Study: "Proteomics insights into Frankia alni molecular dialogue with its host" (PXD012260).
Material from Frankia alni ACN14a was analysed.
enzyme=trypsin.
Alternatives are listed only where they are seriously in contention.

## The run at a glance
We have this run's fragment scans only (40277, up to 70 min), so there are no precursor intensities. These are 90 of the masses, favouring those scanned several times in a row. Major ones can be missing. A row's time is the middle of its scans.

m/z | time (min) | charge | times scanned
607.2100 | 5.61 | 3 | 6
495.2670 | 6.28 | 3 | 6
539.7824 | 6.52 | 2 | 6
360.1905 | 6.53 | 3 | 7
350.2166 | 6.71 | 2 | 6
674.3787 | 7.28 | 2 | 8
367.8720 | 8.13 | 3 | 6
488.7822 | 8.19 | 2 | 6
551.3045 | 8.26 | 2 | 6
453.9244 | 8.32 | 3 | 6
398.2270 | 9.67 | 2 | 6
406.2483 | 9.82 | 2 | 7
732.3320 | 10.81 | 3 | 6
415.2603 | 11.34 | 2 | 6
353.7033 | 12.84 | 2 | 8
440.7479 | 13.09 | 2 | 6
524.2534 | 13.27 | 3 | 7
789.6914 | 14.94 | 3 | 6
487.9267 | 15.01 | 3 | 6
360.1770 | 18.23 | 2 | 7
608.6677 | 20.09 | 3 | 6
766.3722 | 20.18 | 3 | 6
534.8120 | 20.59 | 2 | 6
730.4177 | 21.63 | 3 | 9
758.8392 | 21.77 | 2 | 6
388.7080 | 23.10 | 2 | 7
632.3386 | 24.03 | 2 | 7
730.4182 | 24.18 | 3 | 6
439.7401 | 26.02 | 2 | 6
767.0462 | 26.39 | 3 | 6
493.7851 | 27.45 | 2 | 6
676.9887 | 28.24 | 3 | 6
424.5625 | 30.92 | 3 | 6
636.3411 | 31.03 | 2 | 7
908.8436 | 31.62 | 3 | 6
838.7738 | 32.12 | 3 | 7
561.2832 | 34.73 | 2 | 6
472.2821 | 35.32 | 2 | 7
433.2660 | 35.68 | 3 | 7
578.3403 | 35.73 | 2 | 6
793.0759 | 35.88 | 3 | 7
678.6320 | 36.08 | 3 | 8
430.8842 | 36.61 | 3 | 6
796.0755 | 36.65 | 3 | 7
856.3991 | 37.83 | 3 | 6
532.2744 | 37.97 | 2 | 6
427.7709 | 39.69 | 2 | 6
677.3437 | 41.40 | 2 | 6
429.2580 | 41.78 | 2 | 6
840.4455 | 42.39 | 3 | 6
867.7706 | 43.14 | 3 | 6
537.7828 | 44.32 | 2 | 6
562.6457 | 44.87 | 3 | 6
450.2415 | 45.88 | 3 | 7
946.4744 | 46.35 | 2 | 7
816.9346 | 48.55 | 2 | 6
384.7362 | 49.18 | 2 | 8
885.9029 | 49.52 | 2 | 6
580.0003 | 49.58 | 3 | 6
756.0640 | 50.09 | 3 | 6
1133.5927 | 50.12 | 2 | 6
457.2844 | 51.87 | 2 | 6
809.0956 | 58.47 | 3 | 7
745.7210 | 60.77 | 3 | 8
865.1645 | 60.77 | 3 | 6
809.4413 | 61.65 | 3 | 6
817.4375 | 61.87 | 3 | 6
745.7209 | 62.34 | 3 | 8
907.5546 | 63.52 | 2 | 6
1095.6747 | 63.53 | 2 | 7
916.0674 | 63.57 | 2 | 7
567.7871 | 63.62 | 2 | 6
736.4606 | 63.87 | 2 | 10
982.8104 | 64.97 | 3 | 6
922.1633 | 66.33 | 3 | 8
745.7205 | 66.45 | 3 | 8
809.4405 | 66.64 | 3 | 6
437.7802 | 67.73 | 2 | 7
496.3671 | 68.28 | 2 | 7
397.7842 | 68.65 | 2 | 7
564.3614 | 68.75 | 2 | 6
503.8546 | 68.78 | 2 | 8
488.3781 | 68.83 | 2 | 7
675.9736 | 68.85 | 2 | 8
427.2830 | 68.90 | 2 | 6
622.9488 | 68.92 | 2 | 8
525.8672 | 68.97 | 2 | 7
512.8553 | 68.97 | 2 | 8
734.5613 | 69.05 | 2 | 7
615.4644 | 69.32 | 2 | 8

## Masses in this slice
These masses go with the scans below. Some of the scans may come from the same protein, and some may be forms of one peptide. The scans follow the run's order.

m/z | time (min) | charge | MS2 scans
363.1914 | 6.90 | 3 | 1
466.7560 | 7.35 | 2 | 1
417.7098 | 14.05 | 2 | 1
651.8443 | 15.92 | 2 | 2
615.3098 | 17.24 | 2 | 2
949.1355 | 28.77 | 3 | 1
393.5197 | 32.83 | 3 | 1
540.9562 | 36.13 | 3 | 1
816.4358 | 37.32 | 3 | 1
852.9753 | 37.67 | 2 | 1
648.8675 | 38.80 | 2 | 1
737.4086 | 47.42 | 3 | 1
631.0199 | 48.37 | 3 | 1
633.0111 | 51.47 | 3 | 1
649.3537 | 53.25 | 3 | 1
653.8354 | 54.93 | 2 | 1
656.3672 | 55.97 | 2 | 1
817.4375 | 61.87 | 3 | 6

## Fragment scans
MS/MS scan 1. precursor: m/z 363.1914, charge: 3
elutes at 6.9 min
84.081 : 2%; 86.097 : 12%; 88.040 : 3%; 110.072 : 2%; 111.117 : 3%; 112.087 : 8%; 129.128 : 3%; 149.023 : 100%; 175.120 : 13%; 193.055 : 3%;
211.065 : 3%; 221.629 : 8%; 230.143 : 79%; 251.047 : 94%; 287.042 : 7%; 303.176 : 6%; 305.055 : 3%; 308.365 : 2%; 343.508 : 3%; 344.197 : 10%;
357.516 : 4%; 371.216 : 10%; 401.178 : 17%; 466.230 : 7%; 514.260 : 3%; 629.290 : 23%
Candidate: REDLDAGRR, probability 99%
Protein: ABC transporter (FRAAL4153, Q0RI76)
Peak identities: y1+ (175.120), y4++ (230.143), y6++ (344.197), y8++ (466.230), b3+ (401.178), b4+ (514.260), b5+ (629.290), y3-NH3+ (371.216), y4-NH3++ (221.629), precursor-NH3+++ (357.516), immonium L/I (86.097), immonium D (88.040), immonium R-NH3 (112.087)

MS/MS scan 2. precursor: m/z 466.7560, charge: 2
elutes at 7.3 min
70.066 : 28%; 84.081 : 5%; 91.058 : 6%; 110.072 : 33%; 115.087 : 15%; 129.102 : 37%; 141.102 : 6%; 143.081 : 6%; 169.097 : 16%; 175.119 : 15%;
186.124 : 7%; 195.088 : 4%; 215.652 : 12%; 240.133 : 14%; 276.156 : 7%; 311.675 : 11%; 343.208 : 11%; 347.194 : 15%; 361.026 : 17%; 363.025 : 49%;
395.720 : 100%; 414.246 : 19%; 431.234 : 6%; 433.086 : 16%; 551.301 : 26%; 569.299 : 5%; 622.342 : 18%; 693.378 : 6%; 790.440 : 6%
Candidate: AAPAAHAPAR, probability 99%
Protein: Xylose isomerase-like TIM barrel domain-containing protein (FRAAL0969, Q0RS30)
Peak identities: y1+ (175.119), y3+ (343.208), y4+ (414.246), y5+ (551.301), y5++ (276.156), y6+ (622.342), y6++ (311.675), y7+ (693.378), y7++ (347.194), y8+ (790.440), y8++ (395.720), y9++ (431.234), b2+ (143.081), b3+ (240.133), a2+ (115.087), int AP-CO (141.102), int AP (169.097), immonium P (70.066), immonium H (110.072)

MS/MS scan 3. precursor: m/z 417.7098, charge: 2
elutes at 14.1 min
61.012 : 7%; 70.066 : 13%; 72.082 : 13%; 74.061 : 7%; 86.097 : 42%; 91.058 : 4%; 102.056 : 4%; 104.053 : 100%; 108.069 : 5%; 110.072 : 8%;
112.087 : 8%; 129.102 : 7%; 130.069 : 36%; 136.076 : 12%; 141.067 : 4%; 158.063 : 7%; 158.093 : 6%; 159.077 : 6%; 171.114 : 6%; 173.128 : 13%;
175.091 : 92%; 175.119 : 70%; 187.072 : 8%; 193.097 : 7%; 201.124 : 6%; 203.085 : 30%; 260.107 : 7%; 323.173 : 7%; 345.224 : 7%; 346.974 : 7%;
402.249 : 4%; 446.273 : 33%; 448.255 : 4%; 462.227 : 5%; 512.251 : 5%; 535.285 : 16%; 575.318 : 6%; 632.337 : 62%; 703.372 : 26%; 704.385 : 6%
Candidate: MAGETAVR, probability 99%
Protein: Xylose isomerase-like TIM barrel domain-containing protein (FRAAL0969, Q0RS30)
Peak identities: y1+ (175.119), y3+ (345.224), y4+ (446.273), y5+ (575.318), y6+ (632.337), y7+ (703.372), b2+ (203.085), b3+ (260.107), y1-NH3+ (158.093), a2+ (175.091), int GE-CO (159.077), int AV (171.114), int GE (187.072), immonium V (72.082), immonium T (74.061), immonium E (102.056), immonium M (104.053), immonium R-NH3 (112.087)

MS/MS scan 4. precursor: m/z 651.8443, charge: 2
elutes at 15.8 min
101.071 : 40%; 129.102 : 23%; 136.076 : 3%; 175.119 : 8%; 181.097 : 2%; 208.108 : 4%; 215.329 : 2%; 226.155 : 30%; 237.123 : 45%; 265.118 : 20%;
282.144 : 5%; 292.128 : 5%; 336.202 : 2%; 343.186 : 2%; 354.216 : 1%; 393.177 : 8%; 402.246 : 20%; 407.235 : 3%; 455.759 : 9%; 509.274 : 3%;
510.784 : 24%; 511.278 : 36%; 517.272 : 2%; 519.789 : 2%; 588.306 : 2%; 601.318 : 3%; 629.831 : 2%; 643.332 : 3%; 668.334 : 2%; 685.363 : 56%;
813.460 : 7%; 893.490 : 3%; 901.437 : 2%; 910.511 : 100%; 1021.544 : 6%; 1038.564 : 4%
Candidate: TYQHRGGRTAR, probability 65%
Protein: DEAD-box RNA helicase (Partial) (FRAAL4403, Q0RHI1), if the peptide is right
Peak identities: y1+ (175.119), y8+ (910.511), y8++ (455.759), y9+ (1038.564), y9++ (519.789), y10++ (601.318), b2+ (265.118), b3+ (393.177), y8-NH3+ (893.490), y9-NH3+ (1021.544), y9-H2O++ (510.784), y9-NH3++ (511.278), b5-H2O+ (668.334), a2+ (237.123), precursor-NH3++ (643.332), int YQ (292.128), immonium Q (101.071), immonium Y (136.076)

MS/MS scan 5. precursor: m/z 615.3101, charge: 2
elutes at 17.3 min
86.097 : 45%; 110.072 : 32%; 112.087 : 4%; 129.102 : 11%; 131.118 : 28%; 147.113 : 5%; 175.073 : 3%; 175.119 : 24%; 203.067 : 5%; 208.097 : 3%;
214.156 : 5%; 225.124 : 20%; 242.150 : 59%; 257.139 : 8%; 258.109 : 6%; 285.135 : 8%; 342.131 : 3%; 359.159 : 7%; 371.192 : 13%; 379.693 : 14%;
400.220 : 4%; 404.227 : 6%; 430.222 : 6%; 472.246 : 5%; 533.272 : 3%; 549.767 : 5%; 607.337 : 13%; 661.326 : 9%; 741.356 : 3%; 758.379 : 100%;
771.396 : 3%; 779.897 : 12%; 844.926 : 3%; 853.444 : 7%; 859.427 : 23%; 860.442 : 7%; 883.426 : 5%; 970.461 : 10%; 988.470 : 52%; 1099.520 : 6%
Candidate: LQETPGAESAAR, probability 99%
Protein: ABC transporter (FRAAL4153, Q0RI76)
Peak identities: y1+ (175.119), y4+ (404.227), y5+ (533.272), y7+ (661.326), y8+ (758.379), y8++ (379.693), y9+ (859.427), y9++ (430.222), y10+ (988.470), b2+ (242.150), b3+ (371.192), b4+ (472.246), y8-NH3+ (741.356), y10-H2O+ (970.461), y11-H2O++ (549.767), b2-NH3+ (225.124), a2+ (214.156), int QE (258.109), int QET (359.159), immonium L/I (86.097), immonium R-NH3 (112.087)

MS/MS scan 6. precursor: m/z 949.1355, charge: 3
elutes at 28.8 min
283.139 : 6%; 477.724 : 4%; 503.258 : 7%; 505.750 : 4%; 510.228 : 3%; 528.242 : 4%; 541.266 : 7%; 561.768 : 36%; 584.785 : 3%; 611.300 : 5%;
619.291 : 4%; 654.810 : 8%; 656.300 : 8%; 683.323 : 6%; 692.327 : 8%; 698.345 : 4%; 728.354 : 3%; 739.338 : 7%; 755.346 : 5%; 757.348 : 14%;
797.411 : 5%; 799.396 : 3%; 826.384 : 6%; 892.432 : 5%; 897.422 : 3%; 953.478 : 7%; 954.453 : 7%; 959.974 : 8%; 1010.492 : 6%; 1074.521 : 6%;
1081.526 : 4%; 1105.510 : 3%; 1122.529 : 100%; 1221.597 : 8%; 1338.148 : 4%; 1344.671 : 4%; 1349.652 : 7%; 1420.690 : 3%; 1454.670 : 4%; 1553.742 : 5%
Candidate: AVPGGASSAGATPVGASSAGAVPAGAAHDQAER, probability 90%
Protein: ABC transporter (FRAAL4153, Q0RI76)
Peak identities: y4+ (503.258), y6+ (755.346), y7+ (826.384), y8+ (897.422), y9+ (954.453), y9++ (477.724), y11+ (1122.529), y11++ (561.768), y12+ (1221.597), y12++ (611.300), y14+ (1349.652), y15+ (1420.690), y21++ (959.974), y22++ (1010.492), y24++ (1074.521), y31++ (1338.148), y31+++ (892.432), b9+ (698.345), b20+ (1553.742), y11-NH3+ (1105.510), int PGGA (283.139)

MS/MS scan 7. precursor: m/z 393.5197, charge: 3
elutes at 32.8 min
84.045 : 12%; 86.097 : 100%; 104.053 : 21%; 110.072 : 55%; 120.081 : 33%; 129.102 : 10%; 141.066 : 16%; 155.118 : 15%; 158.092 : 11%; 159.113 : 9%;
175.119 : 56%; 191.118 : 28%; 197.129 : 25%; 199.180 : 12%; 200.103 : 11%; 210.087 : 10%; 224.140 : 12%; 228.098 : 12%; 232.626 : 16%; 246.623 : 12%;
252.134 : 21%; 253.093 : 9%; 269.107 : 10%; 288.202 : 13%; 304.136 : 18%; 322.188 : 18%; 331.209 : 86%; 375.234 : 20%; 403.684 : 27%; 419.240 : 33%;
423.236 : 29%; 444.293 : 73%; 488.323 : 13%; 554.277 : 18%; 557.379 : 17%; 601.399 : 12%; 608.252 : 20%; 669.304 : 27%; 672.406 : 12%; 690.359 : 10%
Candidate: QLMHDMTFR, probability 99%
Protein: ABC transporter (FRAAL4153, Q0RI76)
Peak identities: y1+ (175.119), y2+ (322.188), y3+ (423.236), y4+ (554.277), y5+ (669.304), y6++ (403.684), y1-NH3+ (158.092), b2-H2O+ (224.140), b4-H2O++ (246.623), b5-NH3+ (608.252), b5-H2O++ (304.136), int HD (253.093), int MH (269.107), immonium Q-NH3 (84.045), immonium L/I (86.097), immonium M (104.053), immonium H (110.072), immonium F (120.081)

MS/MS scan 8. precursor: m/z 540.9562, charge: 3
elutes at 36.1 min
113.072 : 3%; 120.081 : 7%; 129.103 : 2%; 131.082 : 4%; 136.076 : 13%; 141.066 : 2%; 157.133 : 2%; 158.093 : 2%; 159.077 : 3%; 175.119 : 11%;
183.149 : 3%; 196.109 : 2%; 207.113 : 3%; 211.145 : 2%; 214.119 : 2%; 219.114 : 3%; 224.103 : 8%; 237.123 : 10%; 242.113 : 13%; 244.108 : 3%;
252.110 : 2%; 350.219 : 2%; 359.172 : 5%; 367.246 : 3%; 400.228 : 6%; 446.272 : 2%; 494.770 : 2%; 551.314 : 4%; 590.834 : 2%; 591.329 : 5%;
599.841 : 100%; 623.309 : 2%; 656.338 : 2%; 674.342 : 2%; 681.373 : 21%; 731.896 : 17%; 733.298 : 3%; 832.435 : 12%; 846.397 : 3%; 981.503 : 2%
Candidate: GTTYPLRPGTMTIGR, probability 99%
Protein: ABC transporter (FRAAL4153, Q0RI76)
Peak identities: y1+ (175.119), y4+ (446.272), y8+ (832.435), y9++ (494.770), y10++ (551.314), y11++ (599.841), y12++ (681.373), y13++ (731.896), b2+ (159.077), y1-NH3+ (158.093), y11-H2O++ (590.834), y11-NH3++ (591.329), b2-H2O+ (141.066), b3-H2O+ (242.113), a2+ (131.082), int PL-CO (183.149), int PL (211.145), int PLR (367.246), immonium Y (136.076)

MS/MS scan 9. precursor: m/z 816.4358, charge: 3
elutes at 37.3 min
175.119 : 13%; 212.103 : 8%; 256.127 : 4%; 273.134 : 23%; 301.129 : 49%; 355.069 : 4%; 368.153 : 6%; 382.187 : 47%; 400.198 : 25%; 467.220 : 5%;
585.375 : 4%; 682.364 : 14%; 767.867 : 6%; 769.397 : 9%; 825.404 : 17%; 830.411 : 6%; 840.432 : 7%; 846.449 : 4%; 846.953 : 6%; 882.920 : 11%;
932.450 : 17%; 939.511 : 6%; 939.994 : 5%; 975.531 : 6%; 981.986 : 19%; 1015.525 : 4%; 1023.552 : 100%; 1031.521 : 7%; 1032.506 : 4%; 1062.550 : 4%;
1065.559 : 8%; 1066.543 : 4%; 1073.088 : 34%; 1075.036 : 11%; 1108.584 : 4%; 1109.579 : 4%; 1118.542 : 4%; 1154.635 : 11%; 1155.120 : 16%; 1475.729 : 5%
Candidate: HYVPASVTAPSARPAPEELPSIR as its M+2 isotope, probability 90%
Protein: ABC transporter (FRAAL4153, Q0RI76)
Peak identities: y1+ (175.119), y5+ (585.375), y10+ (1108.584), y16++ (846.449), y18++ (939.511), y20++ (1023.552), y21++ (1073.088), y22++ (1154.635), b2+ (301.129), b3+ (400.198), b3-H2O+ (382.187), a2+ (273.134), int PAS (256.127), y16++ iso1 (846.953), y10+ iso1 (1109.579)

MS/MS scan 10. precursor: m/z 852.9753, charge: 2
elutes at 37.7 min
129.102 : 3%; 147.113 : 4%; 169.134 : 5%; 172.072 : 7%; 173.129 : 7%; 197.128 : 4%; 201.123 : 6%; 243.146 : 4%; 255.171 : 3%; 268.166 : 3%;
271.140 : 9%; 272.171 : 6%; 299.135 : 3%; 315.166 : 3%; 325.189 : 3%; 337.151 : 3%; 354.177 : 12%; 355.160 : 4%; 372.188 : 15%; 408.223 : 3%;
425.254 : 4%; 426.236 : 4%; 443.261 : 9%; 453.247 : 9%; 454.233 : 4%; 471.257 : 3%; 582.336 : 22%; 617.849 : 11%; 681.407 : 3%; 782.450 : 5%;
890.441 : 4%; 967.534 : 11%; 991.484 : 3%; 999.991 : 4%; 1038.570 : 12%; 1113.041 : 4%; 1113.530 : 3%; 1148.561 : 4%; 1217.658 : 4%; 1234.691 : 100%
Candidate: TVNGVPVAGQTVPVNPR, probability 99%
Protein: ABC transporter (FRAAL4153, Q0RI76)
Peak identities: y2+ (272.171), y5+ (582.336), y6+ (681.407), y7+ (782.450), y9+ (967.534), y10+ (1038.570), y12+ (1234.691), y12++ (617.849), b2+ (201.123), b3+ (315.166), b4+ (372.188), b5+ (471.257), y12-NH3+ (1217.658), b4-H2O+ (354.177), b4-NH3+ (355.160), b5-H2O+ (453.247), b5-NH3+ (454.233), a2+ (173.129), a5+ (443.261), int VP-CO (169.134), int NG (172.072), int VP (197.128), int PVA (268.166), int VNG (271.140), int PVAG (325.189), int PVNP (408.223), int QTVP (426.236)

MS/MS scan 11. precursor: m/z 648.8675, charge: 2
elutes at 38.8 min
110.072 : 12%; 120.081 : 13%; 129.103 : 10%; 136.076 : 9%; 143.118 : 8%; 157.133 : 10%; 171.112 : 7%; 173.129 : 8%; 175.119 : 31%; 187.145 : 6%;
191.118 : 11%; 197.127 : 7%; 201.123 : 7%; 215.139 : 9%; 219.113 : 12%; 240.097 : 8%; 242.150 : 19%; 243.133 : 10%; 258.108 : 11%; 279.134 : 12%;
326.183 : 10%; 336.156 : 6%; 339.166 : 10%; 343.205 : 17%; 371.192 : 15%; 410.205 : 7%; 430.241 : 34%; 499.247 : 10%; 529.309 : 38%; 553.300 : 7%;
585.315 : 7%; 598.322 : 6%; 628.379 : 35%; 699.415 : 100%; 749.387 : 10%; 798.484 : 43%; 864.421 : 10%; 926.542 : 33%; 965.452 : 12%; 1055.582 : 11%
Candidate: AGLEQVAVVSPAR, probability 99%
Protein: ABC transporter (FRAAL4153, Q0RI76)
Peak identities: y1+ (175.119), y3+ (343.205), y4+ (430.241), y5+ (529.309), y6+ (628.379), y7+ (699.415), y8+ (798.484), y9+ (926.542), y10+ (1055.582), b3+ (242.150), b4+ (371.192), b5+ (499.247), b6+ (598.322), y3-NH3+ (326.183), int GL-CO (143.118), int GL (171.112), int LE-CO (215.139), int EQ-H2O (240.097), int LE (243.133), int EQ (258.108)

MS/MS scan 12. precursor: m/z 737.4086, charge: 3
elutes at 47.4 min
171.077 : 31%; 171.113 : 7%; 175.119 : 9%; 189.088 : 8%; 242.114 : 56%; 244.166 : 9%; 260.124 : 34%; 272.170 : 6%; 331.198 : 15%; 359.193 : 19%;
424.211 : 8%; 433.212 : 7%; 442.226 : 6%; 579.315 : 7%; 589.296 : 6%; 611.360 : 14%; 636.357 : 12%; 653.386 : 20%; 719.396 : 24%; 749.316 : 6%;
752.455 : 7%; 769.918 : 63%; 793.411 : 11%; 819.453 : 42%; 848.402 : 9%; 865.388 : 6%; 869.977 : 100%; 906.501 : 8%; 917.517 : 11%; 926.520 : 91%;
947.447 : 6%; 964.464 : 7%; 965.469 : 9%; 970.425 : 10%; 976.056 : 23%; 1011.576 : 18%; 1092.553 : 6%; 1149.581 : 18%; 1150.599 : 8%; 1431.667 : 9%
Candidate: STAVLTVTSEAGEVIVPAGRPR, probability 99%
Protein: ABC transporter (FRAAL4153, Q0RI76)
Peak identities: y1+ (175.119), y2+ (272.170), y6+ (653.386), y7+ (752.455), y12++ (611.360), y14++ (719.396), y15++ (769.918), y16++ (819.453), y17++ (869.977), y18++ (926.520), y19++ (976.056), y20++ (1011.576), b2+ (189.088), b3+ (260.124), b4+ (359.193), y6-NH3+ (636.357), y18-H2O++ (917.517), b2-H2O+ (171.077), b3-H2O+ (242.114), a4+ (331.198), int AV (171.113)
Further peaks fit a co-eluting peptide: QEGNHTVVVVGGEIDVYTAPK (3+), giving y2+ (244.166), y5+ (579.315), y7+ (793.411), y8+ (906.501), y10+ (1092.553), y11+ (1149.581)

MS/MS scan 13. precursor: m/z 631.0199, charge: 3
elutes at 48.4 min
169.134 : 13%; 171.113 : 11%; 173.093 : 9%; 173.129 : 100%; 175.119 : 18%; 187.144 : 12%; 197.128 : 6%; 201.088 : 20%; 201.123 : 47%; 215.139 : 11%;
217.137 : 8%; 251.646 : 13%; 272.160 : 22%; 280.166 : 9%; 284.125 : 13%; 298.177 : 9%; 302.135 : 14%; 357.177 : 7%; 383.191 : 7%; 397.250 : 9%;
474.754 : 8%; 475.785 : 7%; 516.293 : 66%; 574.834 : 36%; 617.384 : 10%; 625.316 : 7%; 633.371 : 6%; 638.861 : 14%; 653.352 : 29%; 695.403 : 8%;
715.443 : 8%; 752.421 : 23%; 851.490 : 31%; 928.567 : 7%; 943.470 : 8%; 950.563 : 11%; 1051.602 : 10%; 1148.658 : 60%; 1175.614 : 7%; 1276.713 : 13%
Candidate: TVAETLGAPTVVVHPPFR, probability 99%
Protein: Xylose isomerase-like TIM barrel domain-containing protein (FRAAL0969, Q0RS30)
Peak identities: y1+ (175.119), y4+ (516.293), y5+ (653.352), y6+ (752.421), y7+ (851.490), y8+ (950.563), y8++ (475.785), y9+ (1051.602), y10+ (1148.658), y10++ (574.834), y12+ (1276.713), y12++ (638.861), y13++ (695.403), b2+ (201.123), b3+ (272.160), b4-H2O+ (383.191), a2+ (173.129), int VA (171.113), int AE-CO (173.093), int TL-CO (187.144), int TL-H2O (197.128), int AE (201.088), int TL (215.139), int PTV-H2O (280.166), int AET-H2O (284.125), int PTV (298.177), int AET (302.135), int PTVVVH (633.371)

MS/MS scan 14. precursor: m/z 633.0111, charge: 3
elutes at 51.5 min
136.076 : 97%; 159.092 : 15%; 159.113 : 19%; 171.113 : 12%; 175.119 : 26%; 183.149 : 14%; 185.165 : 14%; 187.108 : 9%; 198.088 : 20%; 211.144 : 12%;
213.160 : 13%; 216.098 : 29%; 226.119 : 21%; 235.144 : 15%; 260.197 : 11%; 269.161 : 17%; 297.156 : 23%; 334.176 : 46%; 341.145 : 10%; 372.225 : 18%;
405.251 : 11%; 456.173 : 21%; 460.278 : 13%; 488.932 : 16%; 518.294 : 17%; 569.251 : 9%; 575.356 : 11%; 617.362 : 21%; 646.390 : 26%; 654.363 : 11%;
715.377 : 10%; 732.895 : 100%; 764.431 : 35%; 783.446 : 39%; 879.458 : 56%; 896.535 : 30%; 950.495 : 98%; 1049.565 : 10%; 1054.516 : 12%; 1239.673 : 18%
Candidate: IGYVPQDDILHASLTVR, probability 99%
Protein: ABC transporter (FRAAL4153, Q0RI76)
Peak identities: y1+ (175.119), y5+ (575.356), y6+ (646.390), y7+ (783.446), y8+ (896.535), y11+ (1239.673), y13++ (732.895), b2+ (171.113), b3+ (334.176), int PQ (226.119), int PQD (341.145), int PQDD (456.173), immonium Y (136.076)
Further peaks fit a co-eluting peptide: GASVADFVEITR (2+), giving b3+ (216.098), y4+ (518.294), y5+ (617.362), y6+ (764.431), y7+ (879.458), y8+ (950.495), y9+ (1049.565)

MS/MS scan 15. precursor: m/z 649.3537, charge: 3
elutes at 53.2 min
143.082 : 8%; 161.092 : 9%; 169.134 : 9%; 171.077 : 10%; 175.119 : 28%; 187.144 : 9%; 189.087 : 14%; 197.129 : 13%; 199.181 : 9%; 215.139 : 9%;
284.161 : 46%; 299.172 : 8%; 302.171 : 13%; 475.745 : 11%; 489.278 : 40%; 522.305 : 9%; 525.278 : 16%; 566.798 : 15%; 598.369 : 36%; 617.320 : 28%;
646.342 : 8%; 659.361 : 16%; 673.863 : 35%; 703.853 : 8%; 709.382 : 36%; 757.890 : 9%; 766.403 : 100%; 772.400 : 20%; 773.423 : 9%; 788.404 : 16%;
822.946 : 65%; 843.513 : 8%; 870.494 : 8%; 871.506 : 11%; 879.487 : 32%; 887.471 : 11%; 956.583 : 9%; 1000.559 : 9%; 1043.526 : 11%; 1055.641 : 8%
Candidate: STLLNALTGFRPADSGAVR, probability 99%
Protein: ABC transporter (FRAAL4153, Q0RI76)
Peak identities: y1+ (175.119), y5+ (489.278), y8+ (772.400), y11++ (566.798), y12++ (617.320), y13++ (673.863), y14++ (709.382), y15++ (766.403), y16++ (822.946), y17++ (879.487), b2+ (189.087), b3+ (302.171), y15-NH3++ (757.890), b2-H2O+ (171.077), b3-H2O+ (284.161), a2+ (161.092), int TL-CO (187.144), int TL-H2O (197.129), int TL (215.139), int LNA (299.172)

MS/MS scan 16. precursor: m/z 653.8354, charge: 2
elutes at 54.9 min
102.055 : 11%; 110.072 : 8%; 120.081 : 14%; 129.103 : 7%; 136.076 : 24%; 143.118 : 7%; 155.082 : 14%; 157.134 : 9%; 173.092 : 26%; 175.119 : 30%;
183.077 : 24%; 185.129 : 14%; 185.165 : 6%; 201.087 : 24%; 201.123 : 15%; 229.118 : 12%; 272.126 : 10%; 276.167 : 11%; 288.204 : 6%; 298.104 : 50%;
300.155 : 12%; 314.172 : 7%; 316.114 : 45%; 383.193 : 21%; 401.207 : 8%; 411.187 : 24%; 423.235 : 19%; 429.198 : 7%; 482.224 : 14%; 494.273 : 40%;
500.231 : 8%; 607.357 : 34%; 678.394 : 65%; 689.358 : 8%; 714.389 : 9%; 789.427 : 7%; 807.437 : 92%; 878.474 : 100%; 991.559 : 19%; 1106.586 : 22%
Candidate: EADLAEALAFTR, probability 99%
Protein: Xylose isomerase-like TIM barrel domain-containing protein (FRAAL0969, Q0RS30)
Peak identities: y1+ (175.119), y2+ (276.167), y3+ (423.235), y4+ (494.273), y5+ (607.357), y6+ (678.394), y7+ (807.437), y8+ (878.474), y9+ (991.559), y10+ (1106.586), b2+ (201.087), b3+ (316.114), b4+ (429.198), b5+ (500.231), y7-H2O+ (789.427), b2-H2O+ (183.077), b3-H2O+ (298.104), b4-H2O+ (411.187), b5-H2O+ (482.224), a1+ (102.055), a2+ (173.092), a4+ (401.207), int LA-CO (157.134), int LA (185.129), int DL-CO (201.123), int DL (229.118), int AEA (272.126), int ADL (300.155), int LAE (314.172), immonium F (120.081)

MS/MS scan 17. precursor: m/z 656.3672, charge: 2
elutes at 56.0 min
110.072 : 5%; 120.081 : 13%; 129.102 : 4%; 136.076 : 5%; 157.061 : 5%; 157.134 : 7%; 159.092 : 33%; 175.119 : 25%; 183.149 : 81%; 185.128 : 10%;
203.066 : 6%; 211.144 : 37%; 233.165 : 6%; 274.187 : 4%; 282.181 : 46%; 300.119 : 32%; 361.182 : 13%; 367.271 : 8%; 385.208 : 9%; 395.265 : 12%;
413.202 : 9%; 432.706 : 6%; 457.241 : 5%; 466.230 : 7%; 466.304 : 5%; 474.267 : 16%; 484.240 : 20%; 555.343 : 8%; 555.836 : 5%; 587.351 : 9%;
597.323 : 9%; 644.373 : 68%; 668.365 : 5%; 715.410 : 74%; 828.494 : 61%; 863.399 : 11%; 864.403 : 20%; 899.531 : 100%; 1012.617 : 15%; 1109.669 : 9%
Candidate: SDPIALAGILGER, probability 99%
Protein: Xylose isomerase-like TIM barrel domain-containing protein (FRAAL0969, Q0RS30)
Peak identities: y1+ (175.119), y3+ (361.182), y4+ (474.267), y5+ (587.351), y6+ (644.373), y7+ (715.410), y8+ (828.494), y9+ (899.531), y10+ (1012.617), y11+ (1109.669), y11++ (555.343), b2+ (203.066), b3+ (300.119), b4+ (413.202), b5+ (484.240), b6+ (597.323), b7+ (668.365), y4-NH3+ (457.241), b5-H2O+ (466.230), a4+ (385.208), int IA-CO (157.134), int PI-CO (183.149), int IA (185.128), int PI (211.144), int PIA (282.181), int PIAL (395.265), int PIALA (466.304)

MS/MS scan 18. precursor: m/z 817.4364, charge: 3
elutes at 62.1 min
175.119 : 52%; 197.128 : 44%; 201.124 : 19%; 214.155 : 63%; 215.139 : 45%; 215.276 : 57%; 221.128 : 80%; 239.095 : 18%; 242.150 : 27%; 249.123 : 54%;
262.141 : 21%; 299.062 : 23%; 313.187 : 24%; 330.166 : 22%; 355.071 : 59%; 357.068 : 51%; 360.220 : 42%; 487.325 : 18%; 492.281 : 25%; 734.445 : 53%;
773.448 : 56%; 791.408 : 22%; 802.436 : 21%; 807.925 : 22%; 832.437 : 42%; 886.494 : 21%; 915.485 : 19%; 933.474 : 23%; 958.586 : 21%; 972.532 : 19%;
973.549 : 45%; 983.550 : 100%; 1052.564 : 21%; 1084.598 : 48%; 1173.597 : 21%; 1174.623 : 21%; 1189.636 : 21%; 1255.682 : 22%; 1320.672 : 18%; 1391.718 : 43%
Candidate: no peptide assigned

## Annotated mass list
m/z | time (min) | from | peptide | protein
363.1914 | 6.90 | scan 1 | REDLDAGRR | ABC transporter (Q0RI76)
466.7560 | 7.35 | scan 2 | AAPAAHAPAR | Xylose isomerase-like TIM barrel domain-containing protein (Q0RS30)
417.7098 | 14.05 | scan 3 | MAGETAVR | Xylose isomerase-like TIM barrel domain-containing protein (Q0RS30)
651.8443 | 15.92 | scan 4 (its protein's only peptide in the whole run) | TYQHRGGRTAR (uncertain) | DEAD-box RNA helicase (Partial) (Q0RHI1), if the peptide is right (rests on one peptide)
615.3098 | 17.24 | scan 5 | LQETPGAESAAR | ABC transporter (Q0RI76)
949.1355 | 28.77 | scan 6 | AVPGGASSAGATPVGASSAGAVPAGAAHDQAER | ABC transporter (Q0RI76)
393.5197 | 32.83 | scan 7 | QLMHDMTFR | ABC transporter (Q0RI76)
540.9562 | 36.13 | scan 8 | GTTYPLRPGTMTIGR | ABC transporter (Q0RI76)
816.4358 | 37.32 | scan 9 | HYVPASVTAPSARPAPEELPSIR as its M+2 isotope | ABC transporter (Q0RI76)
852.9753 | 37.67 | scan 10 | TVNGVPVAGQTVPVNPR | ABC transporter (Q0RI76)
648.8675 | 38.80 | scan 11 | AGLEQVAVVSPAR | ABC transporter (Q0RI76)
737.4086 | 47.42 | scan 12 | STAVLTVTSEAGEVIVPAGRPR | ABC transporter (Q0RI76)
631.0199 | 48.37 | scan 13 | TVAETLGAPTVVVHPPFR | Xylose isomerase-like TIM barrel domain-containing protein (Q0RS30)
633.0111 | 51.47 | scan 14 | IGYVPQDDILHASLTVR | ABC transporter (Q0RI76)
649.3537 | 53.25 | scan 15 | STLLNALTGFRPADSGAVR | ABC transporter (Q0RI76)
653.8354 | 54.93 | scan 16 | EADLAEALAFTR | Xylose isomerase-like TIM barrel domain-containing protein (Q0RS30)
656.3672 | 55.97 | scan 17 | SDPIALAGILGER | Xylose isomerase-like TIM barrel domain-containing protein (Q0RS30)
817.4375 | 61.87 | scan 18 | unknown | -

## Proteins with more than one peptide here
- Scans 1, 5, 6, 7, 8, 9, 10, 11, 12, 14 and 15: 11 peptides of ABC transporter (FRAAL4153, Q0RI76). These scans cover residues 2-23, 167-175, 221-253, 286-300, 394-402, 420-438, 455-471, 617-628, 634-656, 854-866 and 891-907 of its 960 residues.
- Scans 2, 3, 13, 16 and 17: 5 peptides of Xylose isomerase-like TIM barrel domain-containing protein (FRAAL0969, Q0RS30). These scans cover residues 11-20, 130-147, 163-170, 215-227 and 286-297 of its 313 residues.